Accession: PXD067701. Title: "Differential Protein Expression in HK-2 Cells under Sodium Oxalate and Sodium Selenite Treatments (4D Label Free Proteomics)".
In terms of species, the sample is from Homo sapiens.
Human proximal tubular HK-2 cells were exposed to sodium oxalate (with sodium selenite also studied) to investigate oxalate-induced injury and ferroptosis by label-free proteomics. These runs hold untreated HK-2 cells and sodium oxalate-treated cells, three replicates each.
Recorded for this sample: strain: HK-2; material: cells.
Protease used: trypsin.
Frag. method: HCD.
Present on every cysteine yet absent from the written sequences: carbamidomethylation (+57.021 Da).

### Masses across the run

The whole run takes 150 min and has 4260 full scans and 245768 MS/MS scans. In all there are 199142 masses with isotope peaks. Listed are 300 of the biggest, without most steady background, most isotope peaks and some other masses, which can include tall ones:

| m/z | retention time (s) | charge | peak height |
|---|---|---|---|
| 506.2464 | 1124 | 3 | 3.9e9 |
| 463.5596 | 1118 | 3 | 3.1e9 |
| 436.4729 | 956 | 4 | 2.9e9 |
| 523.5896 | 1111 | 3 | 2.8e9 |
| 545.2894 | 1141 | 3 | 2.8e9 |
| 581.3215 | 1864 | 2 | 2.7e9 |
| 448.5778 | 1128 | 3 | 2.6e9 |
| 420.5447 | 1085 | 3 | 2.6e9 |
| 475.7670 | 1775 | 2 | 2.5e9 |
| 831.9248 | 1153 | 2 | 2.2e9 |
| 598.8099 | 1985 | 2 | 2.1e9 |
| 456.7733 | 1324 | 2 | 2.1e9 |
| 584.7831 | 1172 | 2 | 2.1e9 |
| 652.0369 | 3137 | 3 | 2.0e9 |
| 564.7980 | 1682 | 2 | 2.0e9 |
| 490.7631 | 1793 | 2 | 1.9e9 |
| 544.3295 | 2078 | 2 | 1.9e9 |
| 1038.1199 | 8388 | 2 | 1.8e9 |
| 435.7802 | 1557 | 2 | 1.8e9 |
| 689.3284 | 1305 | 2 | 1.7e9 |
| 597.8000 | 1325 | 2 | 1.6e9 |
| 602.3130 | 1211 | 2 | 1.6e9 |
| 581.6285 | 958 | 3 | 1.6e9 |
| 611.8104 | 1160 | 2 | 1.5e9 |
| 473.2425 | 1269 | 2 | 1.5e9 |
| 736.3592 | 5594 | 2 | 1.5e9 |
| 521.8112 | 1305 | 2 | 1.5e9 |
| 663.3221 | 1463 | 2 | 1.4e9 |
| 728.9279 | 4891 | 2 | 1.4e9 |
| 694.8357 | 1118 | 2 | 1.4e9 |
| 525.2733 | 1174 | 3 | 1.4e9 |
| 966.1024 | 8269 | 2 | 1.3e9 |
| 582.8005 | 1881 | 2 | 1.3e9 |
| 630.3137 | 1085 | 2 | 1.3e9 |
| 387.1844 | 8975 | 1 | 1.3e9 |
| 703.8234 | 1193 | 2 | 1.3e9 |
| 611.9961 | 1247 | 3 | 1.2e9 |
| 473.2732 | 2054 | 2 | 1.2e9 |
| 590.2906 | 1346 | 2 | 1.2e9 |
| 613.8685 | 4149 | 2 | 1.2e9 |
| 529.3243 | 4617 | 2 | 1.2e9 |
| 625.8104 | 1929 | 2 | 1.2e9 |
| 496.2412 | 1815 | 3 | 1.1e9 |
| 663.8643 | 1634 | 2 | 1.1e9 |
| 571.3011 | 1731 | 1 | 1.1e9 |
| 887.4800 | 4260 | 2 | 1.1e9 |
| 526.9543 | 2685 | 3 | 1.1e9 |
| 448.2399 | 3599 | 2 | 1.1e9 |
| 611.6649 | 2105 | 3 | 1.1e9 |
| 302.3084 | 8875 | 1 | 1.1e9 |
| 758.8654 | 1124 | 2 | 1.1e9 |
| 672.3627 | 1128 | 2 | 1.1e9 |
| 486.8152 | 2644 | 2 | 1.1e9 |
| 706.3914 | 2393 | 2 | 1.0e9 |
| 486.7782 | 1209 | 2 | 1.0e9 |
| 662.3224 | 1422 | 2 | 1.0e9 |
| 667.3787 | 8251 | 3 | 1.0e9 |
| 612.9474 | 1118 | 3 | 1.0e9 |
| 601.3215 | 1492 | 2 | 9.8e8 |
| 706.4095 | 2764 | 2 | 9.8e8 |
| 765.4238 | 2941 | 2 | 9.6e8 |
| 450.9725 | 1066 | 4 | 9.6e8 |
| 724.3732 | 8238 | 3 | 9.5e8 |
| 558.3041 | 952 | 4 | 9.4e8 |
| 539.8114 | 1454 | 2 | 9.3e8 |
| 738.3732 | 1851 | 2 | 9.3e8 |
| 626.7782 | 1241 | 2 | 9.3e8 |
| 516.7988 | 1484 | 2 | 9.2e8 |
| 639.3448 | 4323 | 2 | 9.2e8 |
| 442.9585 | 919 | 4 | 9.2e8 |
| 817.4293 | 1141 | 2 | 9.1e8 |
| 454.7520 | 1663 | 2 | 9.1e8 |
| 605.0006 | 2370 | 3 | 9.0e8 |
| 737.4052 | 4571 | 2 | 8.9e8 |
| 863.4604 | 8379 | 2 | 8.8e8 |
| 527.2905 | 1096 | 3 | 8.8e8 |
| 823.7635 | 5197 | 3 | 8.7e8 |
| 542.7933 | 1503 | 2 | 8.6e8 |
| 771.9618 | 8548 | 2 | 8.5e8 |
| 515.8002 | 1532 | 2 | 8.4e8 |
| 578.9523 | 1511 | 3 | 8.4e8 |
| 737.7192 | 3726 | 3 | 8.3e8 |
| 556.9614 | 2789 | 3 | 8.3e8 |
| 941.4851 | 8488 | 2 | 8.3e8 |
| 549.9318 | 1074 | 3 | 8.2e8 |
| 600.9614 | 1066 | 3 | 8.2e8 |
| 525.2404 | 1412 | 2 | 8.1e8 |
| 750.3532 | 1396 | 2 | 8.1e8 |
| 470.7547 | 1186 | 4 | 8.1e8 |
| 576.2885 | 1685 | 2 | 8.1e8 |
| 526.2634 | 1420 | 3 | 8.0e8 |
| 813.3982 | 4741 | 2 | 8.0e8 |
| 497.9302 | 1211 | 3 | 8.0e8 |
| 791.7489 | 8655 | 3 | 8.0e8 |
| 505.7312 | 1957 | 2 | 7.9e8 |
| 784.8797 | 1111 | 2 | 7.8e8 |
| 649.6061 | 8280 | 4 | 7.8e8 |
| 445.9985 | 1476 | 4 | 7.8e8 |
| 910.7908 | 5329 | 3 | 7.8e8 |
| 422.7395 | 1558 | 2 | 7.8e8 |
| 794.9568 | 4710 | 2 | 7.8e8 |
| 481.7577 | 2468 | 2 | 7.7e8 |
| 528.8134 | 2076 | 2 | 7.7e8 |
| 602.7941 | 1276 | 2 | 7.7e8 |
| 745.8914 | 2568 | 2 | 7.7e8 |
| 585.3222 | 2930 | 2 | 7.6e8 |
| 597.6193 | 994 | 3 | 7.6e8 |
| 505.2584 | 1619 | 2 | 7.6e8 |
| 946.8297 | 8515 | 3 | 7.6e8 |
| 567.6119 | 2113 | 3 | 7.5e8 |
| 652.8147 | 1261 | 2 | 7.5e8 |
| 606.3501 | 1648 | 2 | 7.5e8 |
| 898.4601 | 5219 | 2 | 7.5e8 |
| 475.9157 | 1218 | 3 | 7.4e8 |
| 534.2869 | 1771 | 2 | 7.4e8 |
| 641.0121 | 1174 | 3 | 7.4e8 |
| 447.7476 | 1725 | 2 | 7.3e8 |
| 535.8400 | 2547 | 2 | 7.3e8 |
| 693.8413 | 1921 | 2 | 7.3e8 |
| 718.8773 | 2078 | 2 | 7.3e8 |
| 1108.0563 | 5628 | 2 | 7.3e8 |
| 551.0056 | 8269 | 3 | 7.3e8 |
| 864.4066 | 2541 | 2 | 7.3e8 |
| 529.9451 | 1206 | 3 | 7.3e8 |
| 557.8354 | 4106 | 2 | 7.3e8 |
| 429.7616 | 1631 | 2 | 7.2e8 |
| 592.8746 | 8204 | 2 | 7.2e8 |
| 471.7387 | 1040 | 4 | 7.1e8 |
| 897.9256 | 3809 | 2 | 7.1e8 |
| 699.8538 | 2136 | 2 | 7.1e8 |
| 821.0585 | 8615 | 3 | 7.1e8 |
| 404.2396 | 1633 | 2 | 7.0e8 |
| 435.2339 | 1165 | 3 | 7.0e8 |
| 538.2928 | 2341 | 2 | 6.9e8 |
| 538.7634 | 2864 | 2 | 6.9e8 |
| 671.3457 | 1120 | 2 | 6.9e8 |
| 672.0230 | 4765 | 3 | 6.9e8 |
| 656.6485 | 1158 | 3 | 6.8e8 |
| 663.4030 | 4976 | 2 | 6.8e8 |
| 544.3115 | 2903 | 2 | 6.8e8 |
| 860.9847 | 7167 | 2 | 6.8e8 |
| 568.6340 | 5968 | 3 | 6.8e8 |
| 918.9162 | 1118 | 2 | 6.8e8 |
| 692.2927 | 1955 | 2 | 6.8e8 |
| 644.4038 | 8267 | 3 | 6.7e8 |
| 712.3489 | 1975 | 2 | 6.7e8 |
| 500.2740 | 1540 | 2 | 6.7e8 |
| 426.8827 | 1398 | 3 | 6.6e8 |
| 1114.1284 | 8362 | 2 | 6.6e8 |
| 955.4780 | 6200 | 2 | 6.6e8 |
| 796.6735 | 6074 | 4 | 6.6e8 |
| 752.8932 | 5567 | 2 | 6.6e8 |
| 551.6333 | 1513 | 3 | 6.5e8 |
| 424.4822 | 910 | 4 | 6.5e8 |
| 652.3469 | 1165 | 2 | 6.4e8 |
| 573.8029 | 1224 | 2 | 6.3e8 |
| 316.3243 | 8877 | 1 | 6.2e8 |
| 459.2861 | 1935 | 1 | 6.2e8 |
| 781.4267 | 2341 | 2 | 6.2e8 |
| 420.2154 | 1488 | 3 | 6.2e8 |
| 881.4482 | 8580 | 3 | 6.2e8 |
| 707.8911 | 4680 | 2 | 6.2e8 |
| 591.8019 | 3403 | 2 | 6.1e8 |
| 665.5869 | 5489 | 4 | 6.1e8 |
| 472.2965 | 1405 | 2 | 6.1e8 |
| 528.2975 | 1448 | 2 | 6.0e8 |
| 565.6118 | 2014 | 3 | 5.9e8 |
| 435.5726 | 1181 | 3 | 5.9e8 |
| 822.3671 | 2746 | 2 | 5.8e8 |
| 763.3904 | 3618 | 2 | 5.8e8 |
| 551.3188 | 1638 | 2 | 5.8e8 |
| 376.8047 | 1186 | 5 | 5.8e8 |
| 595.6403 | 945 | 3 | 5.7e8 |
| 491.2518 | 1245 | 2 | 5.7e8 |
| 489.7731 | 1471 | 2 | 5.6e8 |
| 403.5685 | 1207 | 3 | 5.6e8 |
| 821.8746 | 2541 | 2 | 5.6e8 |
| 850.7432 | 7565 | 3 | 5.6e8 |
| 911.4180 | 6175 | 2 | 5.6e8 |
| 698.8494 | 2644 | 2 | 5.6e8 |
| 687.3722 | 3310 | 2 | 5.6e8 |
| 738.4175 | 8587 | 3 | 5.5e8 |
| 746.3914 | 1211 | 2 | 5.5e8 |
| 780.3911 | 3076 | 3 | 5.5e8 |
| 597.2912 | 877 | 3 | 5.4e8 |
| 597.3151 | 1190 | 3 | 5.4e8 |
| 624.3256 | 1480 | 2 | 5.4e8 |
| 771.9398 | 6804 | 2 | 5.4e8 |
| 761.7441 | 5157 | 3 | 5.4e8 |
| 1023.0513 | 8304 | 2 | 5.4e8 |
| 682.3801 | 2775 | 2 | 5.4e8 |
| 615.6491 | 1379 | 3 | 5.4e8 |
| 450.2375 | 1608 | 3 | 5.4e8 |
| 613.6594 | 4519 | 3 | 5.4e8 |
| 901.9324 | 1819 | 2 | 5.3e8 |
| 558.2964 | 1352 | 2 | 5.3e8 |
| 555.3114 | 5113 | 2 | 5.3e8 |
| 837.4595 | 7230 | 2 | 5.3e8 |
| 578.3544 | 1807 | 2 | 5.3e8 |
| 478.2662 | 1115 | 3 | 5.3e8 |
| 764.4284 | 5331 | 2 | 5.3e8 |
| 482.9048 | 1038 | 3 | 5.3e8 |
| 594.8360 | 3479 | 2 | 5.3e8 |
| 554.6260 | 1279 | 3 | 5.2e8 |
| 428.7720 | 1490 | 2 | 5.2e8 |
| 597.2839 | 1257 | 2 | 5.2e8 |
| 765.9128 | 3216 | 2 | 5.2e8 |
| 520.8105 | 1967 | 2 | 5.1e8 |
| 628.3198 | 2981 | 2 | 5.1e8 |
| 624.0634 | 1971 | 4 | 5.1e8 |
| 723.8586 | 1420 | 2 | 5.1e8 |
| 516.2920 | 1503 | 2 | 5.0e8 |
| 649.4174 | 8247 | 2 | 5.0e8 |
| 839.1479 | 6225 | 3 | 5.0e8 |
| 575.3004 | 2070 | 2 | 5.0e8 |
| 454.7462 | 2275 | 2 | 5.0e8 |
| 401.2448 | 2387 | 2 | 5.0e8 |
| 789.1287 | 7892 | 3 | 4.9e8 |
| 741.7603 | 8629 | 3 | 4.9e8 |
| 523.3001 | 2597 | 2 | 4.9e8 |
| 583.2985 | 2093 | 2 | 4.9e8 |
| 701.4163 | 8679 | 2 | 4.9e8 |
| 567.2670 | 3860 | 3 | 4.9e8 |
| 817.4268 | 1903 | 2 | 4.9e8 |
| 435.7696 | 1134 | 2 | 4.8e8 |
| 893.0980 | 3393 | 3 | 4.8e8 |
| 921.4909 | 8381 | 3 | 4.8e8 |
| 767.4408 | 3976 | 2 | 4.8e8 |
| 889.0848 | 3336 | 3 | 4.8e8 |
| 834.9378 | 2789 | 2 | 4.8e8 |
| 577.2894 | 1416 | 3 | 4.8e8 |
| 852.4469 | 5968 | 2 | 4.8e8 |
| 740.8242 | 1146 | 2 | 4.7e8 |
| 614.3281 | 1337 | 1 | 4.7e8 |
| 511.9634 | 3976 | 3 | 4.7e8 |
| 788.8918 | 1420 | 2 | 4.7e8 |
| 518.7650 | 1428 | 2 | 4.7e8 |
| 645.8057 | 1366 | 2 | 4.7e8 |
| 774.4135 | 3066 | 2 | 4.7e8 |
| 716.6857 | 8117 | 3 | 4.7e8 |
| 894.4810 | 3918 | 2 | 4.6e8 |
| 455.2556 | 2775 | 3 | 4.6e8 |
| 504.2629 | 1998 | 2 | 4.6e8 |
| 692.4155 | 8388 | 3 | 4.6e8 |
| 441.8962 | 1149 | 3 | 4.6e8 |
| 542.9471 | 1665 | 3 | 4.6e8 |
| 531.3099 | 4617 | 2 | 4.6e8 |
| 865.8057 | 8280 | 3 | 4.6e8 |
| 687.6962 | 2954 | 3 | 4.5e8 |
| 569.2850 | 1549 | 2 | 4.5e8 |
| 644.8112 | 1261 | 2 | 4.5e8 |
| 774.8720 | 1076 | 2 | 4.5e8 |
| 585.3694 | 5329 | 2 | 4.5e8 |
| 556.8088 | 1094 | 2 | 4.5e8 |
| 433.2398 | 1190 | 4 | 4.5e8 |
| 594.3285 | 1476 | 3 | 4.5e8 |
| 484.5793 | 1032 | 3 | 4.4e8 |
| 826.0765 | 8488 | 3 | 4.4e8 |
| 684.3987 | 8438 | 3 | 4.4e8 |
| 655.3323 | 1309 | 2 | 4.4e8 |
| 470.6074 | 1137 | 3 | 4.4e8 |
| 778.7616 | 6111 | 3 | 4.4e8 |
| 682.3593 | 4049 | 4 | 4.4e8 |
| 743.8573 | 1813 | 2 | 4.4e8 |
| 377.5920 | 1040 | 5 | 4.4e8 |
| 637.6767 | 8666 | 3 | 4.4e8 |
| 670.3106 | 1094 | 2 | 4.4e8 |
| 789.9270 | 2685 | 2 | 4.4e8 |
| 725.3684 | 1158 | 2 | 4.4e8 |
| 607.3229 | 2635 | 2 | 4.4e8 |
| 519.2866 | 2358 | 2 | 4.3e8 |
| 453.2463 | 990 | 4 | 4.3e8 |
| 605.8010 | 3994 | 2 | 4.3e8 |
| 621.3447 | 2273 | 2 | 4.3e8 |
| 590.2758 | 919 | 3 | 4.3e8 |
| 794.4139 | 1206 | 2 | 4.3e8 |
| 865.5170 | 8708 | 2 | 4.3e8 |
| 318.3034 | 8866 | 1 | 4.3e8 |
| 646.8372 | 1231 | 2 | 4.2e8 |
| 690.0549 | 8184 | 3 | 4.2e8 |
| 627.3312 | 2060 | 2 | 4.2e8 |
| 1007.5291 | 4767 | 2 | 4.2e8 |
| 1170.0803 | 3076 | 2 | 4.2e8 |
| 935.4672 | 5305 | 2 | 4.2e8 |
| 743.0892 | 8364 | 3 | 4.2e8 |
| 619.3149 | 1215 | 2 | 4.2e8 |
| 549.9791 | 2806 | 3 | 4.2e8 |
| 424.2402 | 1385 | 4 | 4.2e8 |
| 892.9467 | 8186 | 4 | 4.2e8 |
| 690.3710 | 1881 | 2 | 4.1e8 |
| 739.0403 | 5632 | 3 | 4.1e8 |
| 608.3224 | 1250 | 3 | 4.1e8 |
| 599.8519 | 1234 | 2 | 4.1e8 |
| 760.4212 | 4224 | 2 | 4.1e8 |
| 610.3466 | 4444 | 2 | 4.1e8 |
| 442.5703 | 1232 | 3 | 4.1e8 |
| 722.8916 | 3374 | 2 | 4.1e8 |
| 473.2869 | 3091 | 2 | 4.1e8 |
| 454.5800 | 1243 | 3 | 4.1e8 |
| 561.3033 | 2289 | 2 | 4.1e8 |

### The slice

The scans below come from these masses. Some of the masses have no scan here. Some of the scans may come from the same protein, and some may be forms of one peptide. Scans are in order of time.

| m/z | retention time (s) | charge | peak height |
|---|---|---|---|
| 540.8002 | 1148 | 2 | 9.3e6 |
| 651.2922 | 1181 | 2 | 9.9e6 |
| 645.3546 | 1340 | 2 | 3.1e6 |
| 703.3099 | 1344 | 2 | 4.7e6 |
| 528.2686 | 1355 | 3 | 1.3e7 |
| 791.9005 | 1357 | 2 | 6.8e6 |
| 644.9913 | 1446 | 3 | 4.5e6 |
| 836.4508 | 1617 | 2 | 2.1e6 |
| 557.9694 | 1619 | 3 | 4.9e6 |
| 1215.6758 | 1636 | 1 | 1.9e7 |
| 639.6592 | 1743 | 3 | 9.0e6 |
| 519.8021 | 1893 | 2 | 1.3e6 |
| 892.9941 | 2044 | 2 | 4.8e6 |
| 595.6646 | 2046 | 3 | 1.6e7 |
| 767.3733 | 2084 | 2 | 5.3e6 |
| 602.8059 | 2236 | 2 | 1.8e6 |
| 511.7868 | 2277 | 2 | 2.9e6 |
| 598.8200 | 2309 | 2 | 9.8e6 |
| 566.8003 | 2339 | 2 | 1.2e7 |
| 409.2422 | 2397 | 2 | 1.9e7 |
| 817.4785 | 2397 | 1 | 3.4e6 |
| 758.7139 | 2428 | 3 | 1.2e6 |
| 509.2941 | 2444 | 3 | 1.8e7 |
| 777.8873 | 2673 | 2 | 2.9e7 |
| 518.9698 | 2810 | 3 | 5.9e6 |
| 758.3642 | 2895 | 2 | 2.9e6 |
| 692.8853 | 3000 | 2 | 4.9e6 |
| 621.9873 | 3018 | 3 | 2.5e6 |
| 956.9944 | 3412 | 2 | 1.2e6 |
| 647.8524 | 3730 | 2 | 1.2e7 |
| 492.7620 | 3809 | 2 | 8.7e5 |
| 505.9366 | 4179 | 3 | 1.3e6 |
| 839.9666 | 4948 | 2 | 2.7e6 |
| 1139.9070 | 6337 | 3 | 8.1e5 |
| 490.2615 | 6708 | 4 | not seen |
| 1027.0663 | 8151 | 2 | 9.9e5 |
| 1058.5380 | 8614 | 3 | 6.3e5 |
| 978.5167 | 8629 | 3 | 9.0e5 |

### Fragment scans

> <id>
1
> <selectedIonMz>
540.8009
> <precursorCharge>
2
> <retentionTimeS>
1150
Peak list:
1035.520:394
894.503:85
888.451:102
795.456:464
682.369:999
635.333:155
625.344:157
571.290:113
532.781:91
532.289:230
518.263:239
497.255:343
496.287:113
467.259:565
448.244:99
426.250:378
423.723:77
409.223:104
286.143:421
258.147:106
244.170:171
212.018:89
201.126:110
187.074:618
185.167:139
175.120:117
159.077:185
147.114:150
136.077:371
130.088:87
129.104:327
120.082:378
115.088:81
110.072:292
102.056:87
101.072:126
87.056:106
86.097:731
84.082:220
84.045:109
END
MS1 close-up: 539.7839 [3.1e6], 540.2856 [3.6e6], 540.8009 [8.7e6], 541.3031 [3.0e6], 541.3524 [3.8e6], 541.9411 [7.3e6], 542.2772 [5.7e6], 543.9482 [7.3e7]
Best candidate: GEVLGAQPGPR (prob. 0.99)
Annotation: 175.120 y1 +R, 426.250 y4 +PGP, 625.344 y6 +AQ, 682.369 y7 +G, 795.456 y8 +L, 187.074 b2 +GE, 286.143 b3 +V, 409.223 y4-NH3, 888.451 b10-H2O, 159.077 a2, 258.147 a3, 532.289 parent-NH3++, 84.045 Imm-E-H2O, 86.097 Imm-L/I, 101.072 Imm-Q, 102.056 Imm-E

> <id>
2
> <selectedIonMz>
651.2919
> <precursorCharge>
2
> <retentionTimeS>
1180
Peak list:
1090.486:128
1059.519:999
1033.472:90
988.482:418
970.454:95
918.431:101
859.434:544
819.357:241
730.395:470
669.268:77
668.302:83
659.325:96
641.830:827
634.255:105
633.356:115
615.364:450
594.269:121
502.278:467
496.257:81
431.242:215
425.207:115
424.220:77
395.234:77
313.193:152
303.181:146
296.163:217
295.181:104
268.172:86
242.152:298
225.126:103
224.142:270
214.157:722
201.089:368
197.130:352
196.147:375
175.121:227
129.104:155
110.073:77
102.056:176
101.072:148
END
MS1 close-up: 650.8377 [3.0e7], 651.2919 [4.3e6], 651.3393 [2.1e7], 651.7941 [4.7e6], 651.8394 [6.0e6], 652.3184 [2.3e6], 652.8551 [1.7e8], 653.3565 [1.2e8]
Best candidate: NPGDVCYYASR (prob. 0.90)
Annotation: 175.121 y1 +R, 496.257 y4 +YAS, 659.325 y5 +Y, 819.357 y6 +C, 918.431 y7 +V, 1090.486 y9 +GD, 594.269 y10++ +P

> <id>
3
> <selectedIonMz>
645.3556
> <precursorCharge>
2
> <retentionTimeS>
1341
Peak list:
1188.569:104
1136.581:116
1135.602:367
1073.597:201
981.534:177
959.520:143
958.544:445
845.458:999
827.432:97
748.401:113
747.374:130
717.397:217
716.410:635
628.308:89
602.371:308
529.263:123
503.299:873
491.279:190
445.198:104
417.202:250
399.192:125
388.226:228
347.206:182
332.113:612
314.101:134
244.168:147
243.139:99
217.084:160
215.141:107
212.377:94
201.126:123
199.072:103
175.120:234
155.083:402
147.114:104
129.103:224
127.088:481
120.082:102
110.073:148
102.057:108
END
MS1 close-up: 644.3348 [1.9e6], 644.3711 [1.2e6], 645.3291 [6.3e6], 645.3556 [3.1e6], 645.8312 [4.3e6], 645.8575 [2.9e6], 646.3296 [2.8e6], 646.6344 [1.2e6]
Best candidate: GPPGPPGSAALPGSK (prob. 0.90)
Annotation: 147.114 y1 +K, 388.226 y4 +PGS, 981.534 y11, 491.279 y11++, 1135.602 y13 +PG, 155.083 b2 +GP, 129.103 y1-H2O, 127.088 a2

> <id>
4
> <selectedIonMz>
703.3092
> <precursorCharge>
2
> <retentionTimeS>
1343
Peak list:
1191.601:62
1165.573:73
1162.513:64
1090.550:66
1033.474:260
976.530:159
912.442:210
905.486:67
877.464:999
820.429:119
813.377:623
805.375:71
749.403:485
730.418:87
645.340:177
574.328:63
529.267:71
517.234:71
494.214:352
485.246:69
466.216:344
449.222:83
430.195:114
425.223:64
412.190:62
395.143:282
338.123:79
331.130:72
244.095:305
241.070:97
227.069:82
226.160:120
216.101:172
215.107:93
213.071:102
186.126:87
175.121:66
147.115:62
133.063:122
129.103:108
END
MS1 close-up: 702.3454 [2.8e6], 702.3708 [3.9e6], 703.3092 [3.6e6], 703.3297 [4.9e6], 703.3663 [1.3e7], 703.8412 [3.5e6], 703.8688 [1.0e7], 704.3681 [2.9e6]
Best candidate: DQEPMCPVGMNK (prob. 0.99)
Annotation: 147.115 y1 +K, 449.222 y4 +GMN, 645.340 y6 +PV, 805.375 y7 +C, 1033.474 y9 +PM, 517.234 y9++, 1162.513 y10 +E, 244.095 b2 +DQ, 129.103 y1-H2O, 227.069 b2-NH3, 216.101 a2

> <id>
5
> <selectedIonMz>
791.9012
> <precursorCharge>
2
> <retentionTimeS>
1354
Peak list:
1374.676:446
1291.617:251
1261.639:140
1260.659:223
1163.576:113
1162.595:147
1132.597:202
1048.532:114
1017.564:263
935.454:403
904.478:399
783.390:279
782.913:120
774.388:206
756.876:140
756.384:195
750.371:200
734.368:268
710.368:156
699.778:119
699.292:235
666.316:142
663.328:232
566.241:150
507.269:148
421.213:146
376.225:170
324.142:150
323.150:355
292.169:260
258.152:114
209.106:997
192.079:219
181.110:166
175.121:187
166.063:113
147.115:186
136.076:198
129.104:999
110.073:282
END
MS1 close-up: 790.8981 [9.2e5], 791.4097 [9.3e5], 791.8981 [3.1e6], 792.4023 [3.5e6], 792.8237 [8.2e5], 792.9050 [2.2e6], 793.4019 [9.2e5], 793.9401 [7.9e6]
Best candidate: AHNQDLGLAGSCLAR (prob. 0.99)
Annotation: 175.121 y1 +R, 663.328 y6, 734.368 y7 +A, 904.478 y9 +GL, 1017.564 y10 +L, 1132.597 y11 +D, 1260.659 y12 +Q, 1374.676 y13 +N, 756.384 y14++ +H, 209.106 b2 +AH, 323.150 b3 +N, 566.241 b5 +QD, 181.110 a2, 783.390 parent-NH3++, 110.073 Imm-H

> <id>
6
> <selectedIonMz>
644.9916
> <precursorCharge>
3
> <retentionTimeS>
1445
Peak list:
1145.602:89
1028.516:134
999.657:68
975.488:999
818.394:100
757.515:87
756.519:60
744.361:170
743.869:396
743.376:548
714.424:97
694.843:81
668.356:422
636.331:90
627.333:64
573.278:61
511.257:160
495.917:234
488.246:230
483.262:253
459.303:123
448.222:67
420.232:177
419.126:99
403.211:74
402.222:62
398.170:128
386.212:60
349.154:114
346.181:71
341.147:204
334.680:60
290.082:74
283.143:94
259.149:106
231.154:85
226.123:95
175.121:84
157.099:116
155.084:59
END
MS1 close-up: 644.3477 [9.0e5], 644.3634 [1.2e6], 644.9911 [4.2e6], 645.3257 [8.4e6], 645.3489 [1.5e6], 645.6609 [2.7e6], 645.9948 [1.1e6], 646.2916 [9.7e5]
Best candidate: GVSGFPGADGIP[+15.9949]GHPGQGGPR (prob. 0.40)
Annotation: 175.121 y1 +R, 386.212 y4 +GGP, 668.356 y7 +PGQ, 334.680 y7++, 403.211 y8++ +H, 975.488 y10 +P[+15.9949]G, 488.246 y10++, 1145.602 y12 +GI, 694.843 y15++ +GAD, 743.376 y16++ +P, 157.099 b2 +GV, 448.222 b5 +SGF, 226.123 b3-H2O, 283.143 b4-H2O, 420.232 a5, 155.084 int(PG), 341.147 int(PGAD), 398.170 int(PGADG), 511.257 int(PGADGI)

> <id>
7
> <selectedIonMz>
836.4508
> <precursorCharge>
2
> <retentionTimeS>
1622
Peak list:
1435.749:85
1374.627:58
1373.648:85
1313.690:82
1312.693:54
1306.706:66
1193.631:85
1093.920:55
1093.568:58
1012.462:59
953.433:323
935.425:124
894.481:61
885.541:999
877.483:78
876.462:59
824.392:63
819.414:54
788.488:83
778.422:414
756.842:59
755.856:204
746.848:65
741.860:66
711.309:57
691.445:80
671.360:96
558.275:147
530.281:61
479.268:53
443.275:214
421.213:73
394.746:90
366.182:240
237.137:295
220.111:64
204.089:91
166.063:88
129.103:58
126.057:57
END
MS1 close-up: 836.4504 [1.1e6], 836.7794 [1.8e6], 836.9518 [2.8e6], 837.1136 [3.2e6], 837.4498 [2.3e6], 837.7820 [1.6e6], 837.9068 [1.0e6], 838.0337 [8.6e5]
Best candidate: VHELNTTVPTASFAGK (prob. 0.90)
Annotation: 778.422 y8, 877.483 y9 +V, 1193.631 y12 +NTT, 1306.706 y13 +L, 1435.749 y14 +E, 237.137 b2 +VH, 366.182 b3 +E, 479.268 b4 +L, 894.481 b8, 129.103 y1-H2O, 876.462 b8-H2O

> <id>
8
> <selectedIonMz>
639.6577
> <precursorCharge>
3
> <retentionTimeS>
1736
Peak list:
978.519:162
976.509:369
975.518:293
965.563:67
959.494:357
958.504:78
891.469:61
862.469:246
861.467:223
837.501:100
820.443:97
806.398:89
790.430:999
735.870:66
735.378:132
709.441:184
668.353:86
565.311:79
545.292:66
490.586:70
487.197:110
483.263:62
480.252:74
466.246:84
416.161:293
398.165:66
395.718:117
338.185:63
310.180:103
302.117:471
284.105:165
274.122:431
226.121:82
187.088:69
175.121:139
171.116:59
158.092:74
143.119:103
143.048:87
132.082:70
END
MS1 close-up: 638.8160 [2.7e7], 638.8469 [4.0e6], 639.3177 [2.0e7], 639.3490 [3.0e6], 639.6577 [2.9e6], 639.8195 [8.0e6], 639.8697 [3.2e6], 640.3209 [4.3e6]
Best candidate: GVSGFPGADGIPGHPGQGGPR (prob. 0.60)
Annotation: 175.121 y1 +R, 668.353 y7, 959.494 y10 +PGH, 480.252 y10++, 565.311 y12++ +GI, 735.378 y16++, 158.092 y1-NH3, 226.121 b3-H2O

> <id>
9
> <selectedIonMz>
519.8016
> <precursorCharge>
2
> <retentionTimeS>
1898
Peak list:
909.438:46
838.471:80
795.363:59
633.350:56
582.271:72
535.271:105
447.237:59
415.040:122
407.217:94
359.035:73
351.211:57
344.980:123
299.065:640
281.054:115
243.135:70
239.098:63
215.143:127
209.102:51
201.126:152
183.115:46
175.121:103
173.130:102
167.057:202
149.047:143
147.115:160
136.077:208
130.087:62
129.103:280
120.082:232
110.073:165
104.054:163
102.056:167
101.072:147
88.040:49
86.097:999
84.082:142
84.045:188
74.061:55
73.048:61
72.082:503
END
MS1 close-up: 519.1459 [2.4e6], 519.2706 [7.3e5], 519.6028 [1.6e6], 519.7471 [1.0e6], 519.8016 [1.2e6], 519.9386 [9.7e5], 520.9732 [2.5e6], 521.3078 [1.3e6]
Best candidate: unknown

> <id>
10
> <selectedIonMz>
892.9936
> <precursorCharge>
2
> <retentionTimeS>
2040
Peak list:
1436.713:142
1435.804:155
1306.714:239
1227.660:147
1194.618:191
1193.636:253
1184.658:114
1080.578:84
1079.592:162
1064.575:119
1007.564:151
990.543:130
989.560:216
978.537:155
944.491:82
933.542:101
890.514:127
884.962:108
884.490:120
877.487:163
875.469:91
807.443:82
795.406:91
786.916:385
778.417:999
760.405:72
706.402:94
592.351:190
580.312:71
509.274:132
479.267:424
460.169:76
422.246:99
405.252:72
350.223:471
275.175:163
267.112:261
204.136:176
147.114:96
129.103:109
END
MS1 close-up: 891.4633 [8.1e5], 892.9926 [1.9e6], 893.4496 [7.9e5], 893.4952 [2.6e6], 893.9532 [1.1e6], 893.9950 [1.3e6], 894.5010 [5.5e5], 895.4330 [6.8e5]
Against scan 7, this peptide measures about 113.09 Da heavier. Shared peaks include that scan's y8, y9, y12 and y13. Moved by the same mass: scan 7's b2 to 350.223 (b3 here), b3 to 479.267 (b4 here), b4 to 592.351 (b5 here), b8 to 1007.564 (b9 here).
Best candidate: IVHELNTTVPTASFAGK (prob. 0.99)
Annotation: 147.114 y1 +K, 204.136 y2 +G, 275.175 y3 +A, 422.246 y4 +F, 509.274 y5 +S, 580.312 y6 +A, 778.417 y8 +PT, 877.487 y9 +V, 978.537 y10 +T, 1079.592 y11 +T, 1193.636 y12 +N, 1306.714 y13 +L, 786.916 y15++ +HE, 350.223 b3 +IVH, 479.267 b4 +E, 592.351 b5 +L, 706.402 b6 +N, 807.443 b7 +T, 1007.564 b9 +TV, 129.103 y1-H2O, 760.405 y8-H2O, 989.560 b9-H2O, 990.543 b9-NH3, 267.112 int(HE)

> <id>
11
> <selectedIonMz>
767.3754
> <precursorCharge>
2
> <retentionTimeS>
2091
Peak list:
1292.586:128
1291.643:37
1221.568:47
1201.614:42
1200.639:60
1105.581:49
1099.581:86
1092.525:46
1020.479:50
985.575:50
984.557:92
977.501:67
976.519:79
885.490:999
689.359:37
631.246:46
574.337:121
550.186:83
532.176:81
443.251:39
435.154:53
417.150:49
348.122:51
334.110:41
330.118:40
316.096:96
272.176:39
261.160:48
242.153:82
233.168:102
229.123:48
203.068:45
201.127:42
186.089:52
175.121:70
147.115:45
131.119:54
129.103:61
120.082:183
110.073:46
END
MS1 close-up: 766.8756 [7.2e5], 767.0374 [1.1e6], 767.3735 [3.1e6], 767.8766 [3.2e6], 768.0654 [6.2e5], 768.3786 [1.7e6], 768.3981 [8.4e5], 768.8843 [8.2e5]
Best candidate: DSMTDVPVDTGVAAR (prob. 0.99)
Annotation: 175.121 y1 +R, 574.337 y6, 689.359 y7 +D, 885.490 y9 +PV, 443.251 y9++, 984.557 y10 +V, 1099.581 y11 +D, 1200.639 y12 +T, 203.068 b2 +DS, 334.110 b3 +M, 435.154 b4 +T, 550.186 b5 +D, 316.096 b3-H2O, 417.150 b4-H2O, 532.176 b5-H2O, 631.246 b6-H2O, 242.153 int(VAA)

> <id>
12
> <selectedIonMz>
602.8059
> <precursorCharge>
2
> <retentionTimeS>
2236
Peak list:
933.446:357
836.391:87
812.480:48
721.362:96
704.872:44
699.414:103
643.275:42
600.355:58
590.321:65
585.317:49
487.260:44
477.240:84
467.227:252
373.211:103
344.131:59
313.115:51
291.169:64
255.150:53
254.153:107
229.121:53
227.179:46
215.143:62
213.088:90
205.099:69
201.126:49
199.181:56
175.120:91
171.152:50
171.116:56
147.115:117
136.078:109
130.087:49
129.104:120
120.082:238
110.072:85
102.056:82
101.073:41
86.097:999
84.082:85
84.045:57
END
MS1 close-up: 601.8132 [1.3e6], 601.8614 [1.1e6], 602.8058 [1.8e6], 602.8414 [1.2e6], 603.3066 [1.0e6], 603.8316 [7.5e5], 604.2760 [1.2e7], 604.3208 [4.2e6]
Best candidate: GTIPDMIADSGK (prob. 0.99)
Annotation: 147.115 y1 +K, 291.169 y3 +SG, 477.240 y5 +AD, 590.321 y6 +I, 721.362 y7 +M, 836.391 y8 +D, 933.446 y9 +P, 467.227 y9++, 129.104 y1-H2O, 130.087 y1-NH3, 254.153 b3-H2O, 213.088 int(PD), 215.143 int(TI), 344.131 int(PDM), 84.082 Imm-K-NH3, 86.097 Imm-L/I

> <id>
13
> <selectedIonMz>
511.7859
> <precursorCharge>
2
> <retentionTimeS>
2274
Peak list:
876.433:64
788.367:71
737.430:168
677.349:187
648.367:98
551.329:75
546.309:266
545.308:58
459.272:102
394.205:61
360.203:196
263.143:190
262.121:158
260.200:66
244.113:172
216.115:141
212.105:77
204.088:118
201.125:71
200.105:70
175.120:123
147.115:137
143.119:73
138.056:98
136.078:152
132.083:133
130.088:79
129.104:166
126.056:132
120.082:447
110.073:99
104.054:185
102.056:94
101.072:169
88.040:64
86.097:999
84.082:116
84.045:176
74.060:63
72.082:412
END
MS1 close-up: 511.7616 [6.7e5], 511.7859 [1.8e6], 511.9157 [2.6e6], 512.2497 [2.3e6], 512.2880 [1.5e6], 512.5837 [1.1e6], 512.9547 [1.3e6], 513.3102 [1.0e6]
Best candidate: none found

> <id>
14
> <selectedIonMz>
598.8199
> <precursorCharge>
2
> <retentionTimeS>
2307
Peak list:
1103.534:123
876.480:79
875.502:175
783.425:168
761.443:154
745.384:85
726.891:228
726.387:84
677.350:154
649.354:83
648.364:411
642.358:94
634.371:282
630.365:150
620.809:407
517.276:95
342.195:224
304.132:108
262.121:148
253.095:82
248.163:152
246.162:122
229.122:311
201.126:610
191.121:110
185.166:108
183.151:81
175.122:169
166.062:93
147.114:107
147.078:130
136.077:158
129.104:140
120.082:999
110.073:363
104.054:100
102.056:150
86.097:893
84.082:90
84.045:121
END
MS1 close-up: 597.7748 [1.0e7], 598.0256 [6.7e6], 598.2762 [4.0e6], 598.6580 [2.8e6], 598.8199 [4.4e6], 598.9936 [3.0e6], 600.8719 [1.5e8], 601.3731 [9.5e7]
Best candidate: SSFNLGTIETK (prob. 0.90)
Annotation: 147.114 y1 +K, 248.163 y2 +T, 648.364 y6, 761.443 y7 +L, 129.104 y1-H2O, 304.132 b3-H2O, 147.078 a2, 84.045 Imm-E-H2O, 84.082 Imm-K-NH3, 86.097 Imm-L/I, 102.056 Imm-E, 120.082 Imm-F

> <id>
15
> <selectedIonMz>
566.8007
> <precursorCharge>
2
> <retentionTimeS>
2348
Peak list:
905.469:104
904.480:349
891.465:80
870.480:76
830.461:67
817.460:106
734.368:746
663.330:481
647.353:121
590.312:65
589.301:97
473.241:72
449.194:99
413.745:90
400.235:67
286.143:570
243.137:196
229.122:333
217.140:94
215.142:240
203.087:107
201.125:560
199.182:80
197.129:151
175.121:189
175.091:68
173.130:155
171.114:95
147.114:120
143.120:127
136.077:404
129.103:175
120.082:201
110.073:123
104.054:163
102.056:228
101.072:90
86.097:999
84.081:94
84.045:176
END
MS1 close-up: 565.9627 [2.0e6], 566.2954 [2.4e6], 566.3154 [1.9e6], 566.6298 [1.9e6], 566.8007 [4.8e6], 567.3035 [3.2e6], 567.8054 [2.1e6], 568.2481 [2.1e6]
Relative to scan 5, the neutral mass is about 450.20 Da lighter. Shared peaks include that scan's y1, y6, y7 and y9.
Best candidate: DLGLAGSCLAR (prob. 0.99)
Annotation: 175.121 y1 +R, 663.330 y6, 734.368 y7 +A, 904.480 y9 +GL, 229.122 b2 +DL, 286.143 b3 +G, 201.125 a2, 143.120 int(LG-CO), 171.114 int(LG), 86.097 Imm-L/I

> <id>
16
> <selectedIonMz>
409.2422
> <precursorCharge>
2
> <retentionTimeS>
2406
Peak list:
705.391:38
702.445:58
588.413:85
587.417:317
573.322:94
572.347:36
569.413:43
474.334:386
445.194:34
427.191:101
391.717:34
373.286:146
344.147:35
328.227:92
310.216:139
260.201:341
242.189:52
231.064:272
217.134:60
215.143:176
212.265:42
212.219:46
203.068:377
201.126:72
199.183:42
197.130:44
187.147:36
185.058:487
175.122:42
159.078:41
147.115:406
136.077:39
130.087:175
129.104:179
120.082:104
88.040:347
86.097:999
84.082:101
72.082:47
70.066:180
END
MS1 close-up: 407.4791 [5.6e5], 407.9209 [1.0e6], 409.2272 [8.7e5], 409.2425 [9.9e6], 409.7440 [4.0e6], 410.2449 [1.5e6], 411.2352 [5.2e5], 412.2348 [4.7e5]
Best candidate: DDLTLLK (prob. 0.99)
Annotation: 147.115 y1 +K, 260.201 y2 +L, 373.286 y3 +L, 474.334 y4 +T, 587.417 y5 +L, 702.445 y6 +D, 231.064 b2 +DD, 344.147 b3 +L, 445.194 b4 +T, 129.104 y1-H2O, 130.087 y1-NH3, 242.189 y2-H2O, 569.413 y5-H2O, 427.191 b4-H2O, 88.040 a1, 203.068 a2, 187.147 int(LT-CO), 197.130 int(LT-H2O), 215.143 int(LT), 310.216 int(LTL-H2O), 328.227 int(LTL), 84.082 Imm-K-NH3, 86.097 Imm-L/I

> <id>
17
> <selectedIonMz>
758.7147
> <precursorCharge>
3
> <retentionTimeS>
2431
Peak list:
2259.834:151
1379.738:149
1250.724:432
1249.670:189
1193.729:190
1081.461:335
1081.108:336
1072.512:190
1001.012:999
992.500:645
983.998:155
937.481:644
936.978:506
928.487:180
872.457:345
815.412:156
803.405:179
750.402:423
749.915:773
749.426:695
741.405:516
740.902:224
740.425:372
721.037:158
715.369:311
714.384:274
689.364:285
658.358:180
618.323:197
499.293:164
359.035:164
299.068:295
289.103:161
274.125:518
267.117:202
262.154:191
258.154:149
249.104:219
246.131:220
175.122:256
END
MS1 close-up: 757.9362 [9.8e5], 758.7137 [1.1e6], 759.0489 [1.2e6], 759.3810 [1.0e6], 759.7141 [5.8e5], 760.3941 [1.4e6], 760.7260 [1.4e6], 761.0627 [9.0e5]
Best candidate: LCQENQWLRDELANTQQK (prob. 0.90)
Annotation: 618.323 y5, 689.364 y6 +A, 658.358 y11++, 815.412 y13++ +QW, 872.457 y14++ +N, 936.978 y15++ +E, 1001.012 y16++ +Q, 274.125 b2 +LC, 992.500 y16-NH3++, 1072.512 y17-NH3++, 246.131 a2, 937.481 y15++ iso1

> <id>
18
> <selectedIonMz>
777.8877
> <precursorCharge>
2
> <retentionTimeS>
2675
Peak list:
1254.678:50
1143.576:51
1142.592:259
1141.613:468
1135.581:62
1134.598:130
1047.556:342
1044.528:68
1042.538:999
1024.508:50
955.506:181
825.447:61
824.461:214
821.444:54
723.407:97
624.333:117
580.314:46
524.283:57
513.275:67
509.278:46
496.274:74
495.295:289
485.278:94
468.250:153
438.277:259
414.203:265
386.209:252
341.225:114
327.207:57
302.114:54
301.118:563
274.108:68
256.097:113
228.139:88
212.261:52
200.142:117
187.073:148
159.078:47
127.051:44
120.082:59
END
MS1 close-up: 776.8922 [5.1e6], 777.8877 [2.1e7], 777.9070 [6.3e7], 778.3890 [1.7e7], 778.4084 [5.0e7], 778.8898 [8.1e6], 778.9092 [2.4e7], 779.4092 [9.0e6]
Best candidate: GSEFSPELQASFQK (prob. 0.90)
Annotation: 509.278 y4, 580.314 y5 +A, 1047.556 y9, 524.283 y9++, 1134.598 y10 +S, 274.108 b3 +GSE, 127.051 b2-H2O, 256.097 b3-H2O, 120.082 Imm-F

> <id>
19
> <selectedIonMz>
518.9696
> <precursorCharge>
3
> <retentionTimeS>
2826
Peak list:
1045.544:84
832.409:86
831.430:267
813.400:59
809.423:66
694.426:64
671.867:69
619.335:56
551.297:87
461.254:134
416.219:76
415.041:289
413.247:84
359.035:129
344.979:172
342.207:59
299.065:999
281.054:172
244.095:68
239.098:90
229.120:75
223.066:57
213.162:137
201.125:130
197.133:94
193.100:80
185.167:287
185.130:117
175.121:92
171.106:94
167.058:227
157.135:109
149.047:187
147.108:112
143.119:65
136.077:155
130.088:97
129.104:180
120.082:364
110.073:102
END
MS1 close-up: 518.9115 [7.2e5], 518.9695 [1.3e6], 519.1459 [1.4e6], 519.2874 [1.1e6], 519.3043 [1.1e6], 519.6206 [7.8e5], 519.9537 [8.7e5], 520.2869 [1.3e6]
Best candidate: VLALLDVPDKSQEK (prob. 0.60)
Annotation: 619.335 y5, 831.430 y7 +PD, 416.219 y7++, 1045.544 y9 +DV, 671.867 y12++ +ALL, 213.162 b2 +VL, 129.104 y1-H2O, 130.088 y1-NH3, 185.167 a2

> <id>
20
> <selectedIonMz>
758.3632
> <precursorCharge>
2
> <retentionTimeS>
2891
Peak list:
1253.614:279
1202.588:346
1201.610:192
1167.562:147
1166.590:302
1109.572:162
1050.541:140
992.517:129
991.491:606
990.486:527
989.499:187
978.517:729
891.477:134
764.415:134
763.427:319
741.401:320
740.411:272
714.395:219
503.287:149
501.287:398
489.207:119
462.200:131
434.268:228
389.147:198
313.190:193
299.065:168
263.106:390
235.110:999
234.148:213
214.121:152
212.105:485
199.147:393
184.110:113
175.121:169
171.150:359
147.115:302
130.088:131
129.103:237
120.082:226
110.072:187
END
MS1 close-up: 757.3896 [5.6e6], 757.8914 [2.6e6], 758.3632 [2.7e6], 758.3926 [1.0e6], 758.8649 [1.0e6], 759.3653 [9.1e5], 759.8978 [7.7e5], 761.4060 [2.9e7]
Best candidate: DFSGMSQTDLSLSK (prob. 0.99)
Annotation: 147.115 y1 +K, 234.148 y2 +S, 434.268 y4 +SL, 763.427 y7 +TDL, 891.477 y8 +Q, 978.517 y9 +S, 1109.572 y10 +M, 1166.590 y11 +G, 1253.614 y12 +S, 263.106 b2 +DF, 129.103 y1-H2O, 130.088 y1-NH3, 389.147 b4-H2O, 235.110 a2, 120.082 Imm-F

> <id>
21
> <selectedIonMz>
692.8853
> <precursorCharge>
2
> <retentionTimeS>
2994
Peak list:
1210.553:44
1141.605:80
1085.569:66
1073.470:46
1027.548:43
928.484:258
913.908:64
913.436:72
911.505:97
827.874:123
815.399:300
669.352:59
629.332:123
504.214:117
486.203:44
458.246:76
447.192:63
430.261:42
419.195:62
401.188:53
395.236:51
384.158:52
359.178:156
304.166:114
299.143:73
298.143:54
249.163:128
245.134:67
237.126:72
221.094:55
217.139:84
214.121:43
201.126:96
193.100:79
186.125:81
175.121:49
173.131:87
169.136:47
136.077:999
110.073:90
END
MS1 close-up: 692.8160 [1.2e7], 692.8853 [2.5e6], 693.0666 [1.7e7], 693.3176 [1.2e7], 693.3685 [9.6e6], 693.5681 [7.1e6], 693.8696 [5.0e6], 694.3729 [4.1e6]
Best candidate: SIVSSPLNSPLDR (prob. 0.55); PRGFARGLEPER (prob. 0.15)
Annotation for the first candidate: 175.121 y1 +R, 911.505 y8, 1085.569 y10 +SS, 201.126 b2 +SI, 173.131 a2

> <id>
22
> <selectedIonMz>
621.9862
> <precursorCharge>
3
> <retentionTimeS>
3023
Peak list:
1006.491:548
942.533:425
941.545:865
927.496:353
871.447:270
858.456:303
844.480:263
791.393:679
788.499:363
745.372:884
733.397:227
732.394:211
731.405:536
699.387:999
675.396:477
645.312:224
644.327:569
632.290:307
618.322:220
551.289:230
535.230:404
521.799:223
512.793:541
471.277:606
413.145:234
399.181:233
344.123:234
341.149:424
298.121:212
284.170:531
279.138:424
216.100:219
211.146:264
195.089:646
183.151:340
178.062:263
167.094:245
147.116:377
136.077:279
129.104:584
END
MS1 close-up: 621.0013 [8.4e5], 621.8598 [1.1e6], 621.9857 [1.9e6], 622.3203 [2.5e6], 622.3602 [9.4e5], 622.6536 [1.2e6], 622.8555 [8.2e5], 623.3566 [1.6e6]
Best candidate: GHPQDPLLSQFSAMAHK (prob. 0.99)
Annotation: 147.116 y1 +K, 284.170 y2 +H, 644.327 y6, 791.393 y7 +F, 1006.491 y9 +SQ, 195.089 b2 +GH, 535.230 b5 +PQD, 632.290 b6 +P, 745.372 b7 +L, 858.456 b8 +L, 129.104 y1-H2O, 551.289 y10-H2O++, 167.094 a2, 341.149 int(PQD)

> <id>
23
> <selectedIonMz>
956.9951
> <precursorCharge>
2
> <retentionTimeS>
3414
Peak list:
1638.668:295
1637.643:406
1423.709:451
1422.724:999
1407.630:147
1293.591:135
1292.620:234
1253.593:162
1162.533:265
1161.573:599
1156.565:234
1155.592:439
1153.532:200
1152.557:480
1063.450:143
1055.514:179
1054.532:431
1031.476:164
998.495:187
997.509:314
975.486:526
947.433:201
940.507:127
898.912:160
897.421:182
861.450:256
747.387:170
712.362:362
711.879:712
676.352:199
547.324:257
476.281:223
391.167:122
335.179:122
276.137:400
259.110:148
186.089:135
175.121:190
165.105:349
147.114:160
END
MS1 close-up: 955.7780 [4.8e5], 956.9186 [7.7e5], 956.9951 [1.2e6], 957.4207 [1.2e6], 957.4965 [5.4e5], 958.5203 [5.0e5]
Best candidate: GQTGFPGLTGPPGSQGELGR (prob. 0.90)
Annotation: 175.121 y1 +R, 997.509 y10, 1054.532 y11 +G, 1155.592 y12 +T, 1422.724 y15 +PGL, 711.879 y15++, 186.089 b2 +GQ

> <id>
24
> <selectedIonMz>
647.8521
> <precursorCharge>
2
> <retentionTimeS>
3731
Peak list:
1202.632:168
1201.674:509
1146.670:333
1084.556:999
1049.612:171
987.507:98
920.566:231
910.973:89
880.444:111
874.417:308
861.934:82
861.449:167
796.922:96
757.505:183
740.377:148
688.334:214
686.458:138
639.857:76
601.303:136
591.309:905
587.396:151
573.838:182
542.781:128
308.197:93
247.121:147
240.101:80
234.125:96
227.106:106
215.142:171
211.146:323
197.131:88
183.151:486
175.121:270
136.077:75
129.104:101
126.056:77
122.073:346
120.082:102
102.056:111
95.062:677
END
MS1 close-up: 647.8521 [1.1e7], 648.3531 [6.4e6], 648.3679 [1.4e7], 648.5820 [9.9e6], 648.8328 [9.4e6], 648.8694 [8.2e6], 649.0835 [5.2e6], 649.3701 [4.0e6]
Best candidate: LPPLWSPEAER (prob. 0.99)
Annotation: 175.121 y1 +R, 601.303 y5, 688.334 y6 +S, 874.417 y7 +W, 987.507 y8 +L, 1084.556 y9 +P, 542.781 y9++, 591.309 y10++ +P, 211.146 b2 +LP, 308.197 b3 +P, 183.151 a2, 227.106 int(PE), 102.056 Imm-E

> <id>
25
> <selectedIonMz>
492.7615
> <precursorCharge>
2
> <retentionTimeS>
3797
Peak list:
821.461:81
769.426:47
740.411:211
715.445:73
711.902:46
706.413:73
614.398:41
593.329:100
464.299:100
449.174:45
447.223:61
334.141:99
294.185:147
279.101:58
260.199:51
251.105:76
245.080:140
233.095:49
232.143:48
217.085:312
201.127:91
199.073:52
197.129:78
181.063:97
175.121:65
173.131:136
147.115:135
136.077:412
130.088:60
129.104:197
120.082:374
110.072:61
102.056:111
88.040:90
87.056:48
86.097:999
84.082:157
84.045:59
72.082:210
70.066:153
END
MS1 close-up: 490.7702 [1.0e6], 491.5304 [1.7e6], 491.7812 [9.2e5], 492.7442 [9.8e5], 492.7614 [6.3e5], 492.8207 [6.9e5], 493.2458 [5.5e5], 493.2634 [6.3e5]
Best candidate: no peptide assigned

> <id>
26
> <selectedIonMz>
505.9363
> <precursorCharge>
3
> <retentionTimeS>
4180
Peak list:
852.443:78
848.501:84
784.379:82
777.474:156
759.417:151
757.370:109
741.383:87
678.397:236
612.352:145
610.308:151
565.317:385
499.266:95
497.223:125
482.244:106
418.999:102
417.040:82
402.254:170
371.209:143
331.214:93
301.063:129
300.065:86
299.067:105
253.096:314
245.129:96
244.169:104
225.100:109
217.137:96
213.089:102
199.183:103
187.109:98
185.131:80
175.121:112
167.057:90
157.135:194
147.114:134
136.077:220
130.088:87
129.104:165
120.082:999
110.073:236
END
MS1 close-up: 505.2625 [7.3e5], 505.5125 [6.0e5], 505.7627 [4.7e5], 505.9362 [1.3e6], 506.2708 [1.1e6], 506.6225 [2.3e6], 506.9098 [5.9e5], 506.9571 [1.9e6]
Best candidate: DHPFLFFIQHSK (prob. 0.99)
Annotation: 147.114 y1 +K, 371.209 y3 +HS, 499.266 y4 +Q, 612.352 y5 +I, 759.417 y6 +F, 253.096 b2 +DH, 497.223 b4 +PF, 610.308 b5 +L, 757.370 b6 +F, 129.104 y1-H2O, 130.088 y1-NH3, 482.244 y4-NH3, 225.100 a2, 217.137 int(PF-CO), 245.129 int(PF), 110.073 Imm-H, 120.082 Imm-F

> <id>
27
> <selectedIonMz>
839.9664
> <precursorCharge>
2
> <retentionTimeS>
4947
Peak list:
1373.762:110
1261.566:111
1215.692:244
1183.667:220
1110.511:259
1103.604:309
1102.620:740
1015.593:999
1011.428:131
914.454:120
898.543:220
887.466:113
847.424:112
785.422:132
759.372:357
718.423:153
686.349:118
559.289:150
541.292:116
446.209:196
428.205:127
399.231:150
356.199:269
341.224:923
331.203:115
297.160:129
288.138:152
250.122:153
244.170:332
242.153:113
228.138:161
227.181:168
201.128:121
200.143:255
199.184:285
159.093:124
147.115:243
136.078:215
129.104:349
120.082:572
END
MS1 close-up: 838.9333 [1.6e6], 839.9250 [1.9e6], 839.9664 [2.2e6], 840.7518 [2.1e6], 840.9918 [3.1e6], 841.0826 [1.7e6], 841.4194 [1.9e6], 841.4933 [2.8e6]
Best candidate: SAFGTLSPSLGNSSILK (prob. 0.90)
Annotation: 147.115 y1 +K, 718.423 y7, 1015.593 y10 +PSL, 1102.620 y11 +S, 1215.692 y12 +L, 1373.762 y14 +GT, 129.104 y1-H2O, 288.138 b3-H2O, 446.209 b5-H2O, 559.289 b6-H2O, 399.231 int(TLSP), 120.082 Imm-F

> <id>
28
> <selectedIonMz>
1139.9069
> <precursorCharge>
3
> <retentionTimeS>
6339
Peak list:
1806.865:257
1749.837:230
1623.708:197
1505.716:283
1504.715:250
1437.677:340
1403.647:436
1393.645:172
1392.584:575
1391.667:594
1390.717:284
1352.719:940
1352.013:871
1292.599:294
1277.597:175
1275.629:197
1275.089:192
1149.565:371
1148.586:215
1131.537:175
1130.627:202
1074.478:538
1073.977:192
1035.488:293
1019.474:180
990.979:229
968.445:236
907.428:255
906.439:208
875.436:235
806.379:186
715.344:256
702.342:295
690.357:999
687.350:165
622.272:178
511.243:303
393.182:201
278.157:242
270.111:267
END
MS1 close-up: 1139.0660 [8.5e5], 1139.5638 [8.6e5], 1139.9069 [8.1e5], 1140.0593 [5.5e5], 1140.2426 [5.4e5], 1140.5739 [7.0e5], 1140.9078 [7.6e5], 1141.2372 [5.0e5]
Best candidate: GFPGDAGLPGPPGFLGPPGPAGTPGQIDCDTDVKR (prob. 0.60)
Annotation: 1403.647 y12, 702.342 y12++, 1504.715 y13 +T, 990.979 y19++, 1019.474 y20++ +G, 1149.565 y22++ +FL, 715.344 b8, 687.350 a8, 1505.716 y13 iso1

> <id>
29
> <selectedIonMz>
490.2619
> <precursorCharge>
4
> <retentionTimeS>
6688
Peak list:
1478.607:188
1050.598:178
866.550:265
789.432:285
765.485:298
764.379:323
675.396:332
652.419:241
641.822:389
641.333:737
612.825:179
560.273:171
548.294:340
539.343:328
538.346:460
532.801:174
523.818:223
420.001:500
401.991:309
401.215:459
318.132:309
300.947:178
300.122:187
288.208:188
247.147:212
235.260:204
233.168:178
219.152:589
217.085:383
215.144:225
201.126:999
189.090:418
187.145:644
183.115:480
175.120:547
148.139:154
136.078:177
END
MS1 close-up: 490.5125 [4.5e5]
Best candidate: SETIFVGCEFLHHLLR (prob. 0.99)
Annotation: 175.120 y1 +R, 288.208 y2 +L, 538.346 y4 +HL, 675.396 y5 +H, 532.801 y8++ +EFL, 612.825 y9++ +C, 641.333 y10++ +G, 217.085 b2 +SE, 318.132 b3 +T, 300.122 b3-H2O, 560.273 b5-H2O, 189.090 a2

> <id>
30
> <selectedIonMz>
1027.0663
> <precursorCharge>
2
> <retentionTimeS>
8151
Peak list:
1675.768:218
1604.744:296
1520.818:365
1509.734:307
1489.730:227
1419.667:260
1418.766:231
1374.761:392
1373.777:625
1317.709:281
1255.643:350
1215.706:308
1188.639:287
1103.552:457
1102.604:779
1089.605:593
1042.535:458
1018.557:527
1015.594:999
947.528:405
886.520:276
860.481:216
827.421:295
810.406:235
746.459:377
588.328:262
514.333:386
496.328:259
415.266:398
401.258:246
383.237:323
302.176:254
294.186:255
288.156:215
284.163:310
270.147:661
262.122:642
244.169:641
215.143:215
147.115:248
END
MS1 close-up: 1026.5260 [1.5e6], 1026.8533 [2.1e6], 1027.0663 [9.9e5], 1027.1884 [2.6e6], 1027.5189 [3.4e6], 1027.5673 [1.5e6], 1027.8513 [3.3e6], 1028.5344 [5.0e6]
Against scan 27, this peptide measures about 374.20 Da heavier. The peaks in common include scan 27's y1, y10, y11, y12 and y14.
Best candidate: FNLSAFGTLSPSLGNSSILK (prob. 0.90)
Annotation: 147.115 y1 +K, 1015.594 y10, 1102.604 y11 +S, 1215.706 y12 +L, 1373.777 y14 +GT, 1520.818 y15 +F, 262.122 b2 +FN, 1317.709 b13-H2O, 1489.730 b15-NH3, 1018.557 parent-NH3++, 270.147 int(SSI-H2O), 284.163 int(TLS-H2O), 288.156 int(SSI), 302.176 int(TLS)

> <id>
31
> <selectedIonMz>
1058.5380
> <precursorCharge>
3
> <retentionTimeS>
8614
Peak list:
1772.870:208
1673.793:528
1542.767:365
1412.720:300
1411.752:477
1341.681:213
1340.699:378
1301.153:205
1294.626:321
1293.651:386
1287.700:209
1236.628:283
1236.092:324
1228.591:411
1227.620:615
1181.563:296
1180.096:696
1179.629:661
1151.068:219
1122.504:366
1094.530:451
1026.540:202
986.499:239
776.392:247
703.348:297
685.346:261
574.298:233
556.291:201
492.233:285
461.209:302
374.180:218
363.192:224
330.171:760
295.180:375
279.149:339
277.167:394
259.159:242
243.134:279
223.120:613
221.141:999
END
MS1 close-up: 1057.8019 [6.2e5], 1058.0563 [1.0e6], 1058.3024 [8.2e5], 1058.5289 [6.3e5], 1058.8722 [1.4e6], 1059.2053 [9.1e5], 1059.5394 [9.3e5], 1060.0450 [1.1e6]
Best candidate: SLEMLELGLSEAQVMMALSNHLNAVESEK (prob. 0.99)
Annotation: 363.192 y3 +SEK, 492.233 y4 +E, 776.392 y7 +NAV, 1026.540 y9 +HL, 1227.620 y11 +SN, 1340.699 y12 +L, 1411.752 y13 +A, 1542.767 y14 +M, 1673.793 y15 +M, 1772.870 y16 +V, 986.499 y18++ +AQ, 1094.530 y20++ +SE, 1151.068 y21++ +L, 330.171 b3 +SLE, 461.209 b4 +M, 574.298 b5 +L, 703.348 b6 +E, 1341.681 b25++, 556.291 b5-H2O, 374.180 int(LEM)

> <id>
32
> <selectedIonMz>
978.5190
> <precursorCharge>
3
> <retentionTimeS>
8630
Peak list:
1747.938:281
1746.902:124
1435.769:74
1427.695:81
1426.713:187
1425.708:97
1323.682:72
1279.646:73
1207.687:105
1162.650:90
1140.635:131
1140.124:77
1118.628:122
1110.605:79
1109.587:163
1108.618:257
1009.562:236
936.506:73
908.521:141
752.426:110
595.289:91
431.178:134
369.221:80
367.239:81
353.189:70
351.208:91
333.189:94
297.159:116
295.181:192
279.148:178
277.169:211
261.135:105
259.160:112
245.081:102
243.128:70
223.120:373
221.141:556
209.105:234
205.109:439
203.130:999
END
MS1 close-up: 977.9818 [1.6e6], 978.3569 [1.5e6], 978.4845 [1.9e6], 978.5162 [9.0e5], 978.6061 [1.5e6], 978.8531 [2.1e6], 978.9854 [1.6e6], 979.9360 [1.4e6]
Best candidate: [+43.0058]-FGSEFSPELQASFQKVVTGVANALAHR (prob. 0.15); FGSEFSPELQASFQK[+43.0058]VVTGVANALAHR (prob. 0.10)
Annotation for the first candidate: 752.426 y7, 908.521 y9 +GV, 1009.562 y10 +T, 1108.618 y11 +V, 1207.687 y12 +V, 1118.628 y21++

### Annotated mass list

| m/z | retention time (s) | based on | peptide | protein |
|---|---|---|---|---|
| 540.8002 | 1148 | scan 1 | GEVLGAQPGPR | COL4A2 |
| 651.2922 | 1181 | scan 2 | NPGDVCYYASR | COL4A2 |
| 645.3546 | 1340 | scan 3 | GPPGPPGSAALPGSK | COL4A2 |
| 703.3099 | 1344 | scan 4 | DQEPMCPVGMNK | COL4A2 |
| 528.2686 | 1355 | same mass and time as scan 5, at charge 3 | AHNQDLGLAGSCLAR | COL4A2 |
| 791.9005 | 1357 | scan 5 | AHNQDLGLAGSCLAR | COL4A2 |
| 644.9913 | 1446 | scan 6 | GVSGFPGADGIP[+15.9949]GHPGQGGPR (only a guess) | COL4A2, if the peptide is right |
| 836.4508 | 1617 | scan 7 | VHELNTTVPTASFAGK | MIX23 |
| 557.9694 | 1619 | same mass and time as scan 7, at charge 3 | VHELNTTVPTASFAGK | MIX23 |
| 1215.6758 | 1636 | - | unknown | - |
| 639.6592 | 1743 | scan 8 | GVSGFPGADGIPGHPGQGGPR (uncertain) | COL4A2, if the peptide is right |
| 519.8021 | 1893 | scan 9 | unknown | - |
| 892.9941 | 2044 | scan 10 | IVHELNTTVPTASFAGK | MIX23 |
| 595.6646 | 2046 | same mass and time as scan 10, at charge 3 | IVHELNTTVPTASFAGK | MIX23 |
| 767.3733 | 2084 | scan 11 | DSMTDVPVDTGVAAR | TPD52L2 |
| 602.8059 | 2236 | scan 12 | GTIPDMIADSGK | NAE1 |
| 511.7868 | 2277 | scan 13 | unknown | - |
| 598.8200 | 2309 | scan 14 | SSFNLGTIETK | NUP153 |
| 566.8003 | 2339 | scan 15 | DLGLAGSCLAR | COL4A2 |
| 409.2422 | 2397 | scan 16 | DDLTLLK | MIX23 |
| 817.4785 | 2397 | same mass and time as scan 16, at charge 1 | DDLTLLK | MIX23 |
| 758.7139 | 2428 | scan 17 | LCQENQWLRDELANTQQK | KLC1 |
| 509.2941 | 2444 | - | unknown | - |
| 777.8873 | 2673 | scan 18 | GSEFSPELQASFQK | Hemoglobin fetal subunit beta (P02081) of Bos taurus (or a close relative), a contaminant |
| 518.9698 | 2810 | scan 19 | VLALLDVPDKSQEK (uncertain) | BPNT2, if the peptide is right |
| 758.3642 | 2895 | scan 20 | DFSGMSQTDLSLSK | SERPINB6 |
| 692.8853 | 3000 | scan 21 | SIVSSPLNSPLDR (uncertain) | NUP153, if the peptide is right |
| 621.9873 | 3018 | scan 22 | GHPQDPLLSQFSAMAHK | GEMIN4 |
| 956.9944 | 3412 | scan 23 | GQTGFPGLTGPPGSQGELGR | COL4A2 |
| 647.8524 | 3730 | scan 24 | LPPLWSPEAER | NUP153 |
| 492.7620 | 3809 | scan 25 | unknown | - |
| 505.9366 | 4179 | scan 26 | DHPFLFFIQHSK | SERPINB6 |
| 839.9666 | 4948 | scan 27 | SAFGTLSPSLGNSSILK | NUP153 |
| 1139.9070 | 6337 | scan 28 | GFPGDAGLPGPPGFLGPPGPAGTPGQIDCDTDVKR (uncertain) | COL4A2, if the peptide is right |
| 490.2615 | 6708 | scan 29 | SETIFVGCEFLHHLLR | GEMIN4 |
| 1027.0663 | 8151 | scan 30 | FNLSAFGTLSPSLGNSSILK | NUP153 |
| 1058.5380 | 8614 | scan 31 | SLEMLELGLSEAQVMMALSNHLNAVESEK | KLC1 |
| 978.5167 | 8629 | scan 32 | [+43.0058]-FGSEFSPELQASFQKVVTGVANALAHR (only a guess) | Hemoglobin fetal subunit beta (P02081) of Bos taurus (or a close relative), a contaminant, if the peptide is right |

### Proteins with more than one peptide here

- Scans 1, 2, 3, 4, 5, 15 and 23: 7 peptides of Collagen alpha-2(IV) chain (COL4A2, P08572). These scans cover residues 774-784, 1149-1168, 1296-1310, 1499-1510, 1526-1540 and 1550-1560 of its 1712 residues. Scans 6, 8 and 28 may belong here too.
- Scans 7, 10 and 16: 3 peptides of Protein MIX23 (MIX23, Q4VC31). These scans cover residues 30-46 and 94-100 of its 144 residues.
- Scans 14, 24, 27 and 30: 4 peptides of Nuclear pore complex protein Nup153 (NUP153, P49790). These scans cover residues 204-214, 231-250 and 1046-1056 of its 1475 residues. Scan 21 may belong here too.
- Scans 17 and 31: 2 peptides of Kinesin light chain 1 (KLC1, Q07866). These scans cover residues 75-103 and 113-130 of its 573 residues.
- Scans 20 and 26: 2 peptides of Serpin B6 (SERPINB6, P35237). These scans cover residues 301-314 and 352-363 of its 376 residues.
- Scans 22 and 29: 2 peptides of Gem-associated protein 4 (GEMIN4, P57678). These scans cover residues 172-188 and 310-325 of its 1058 residues.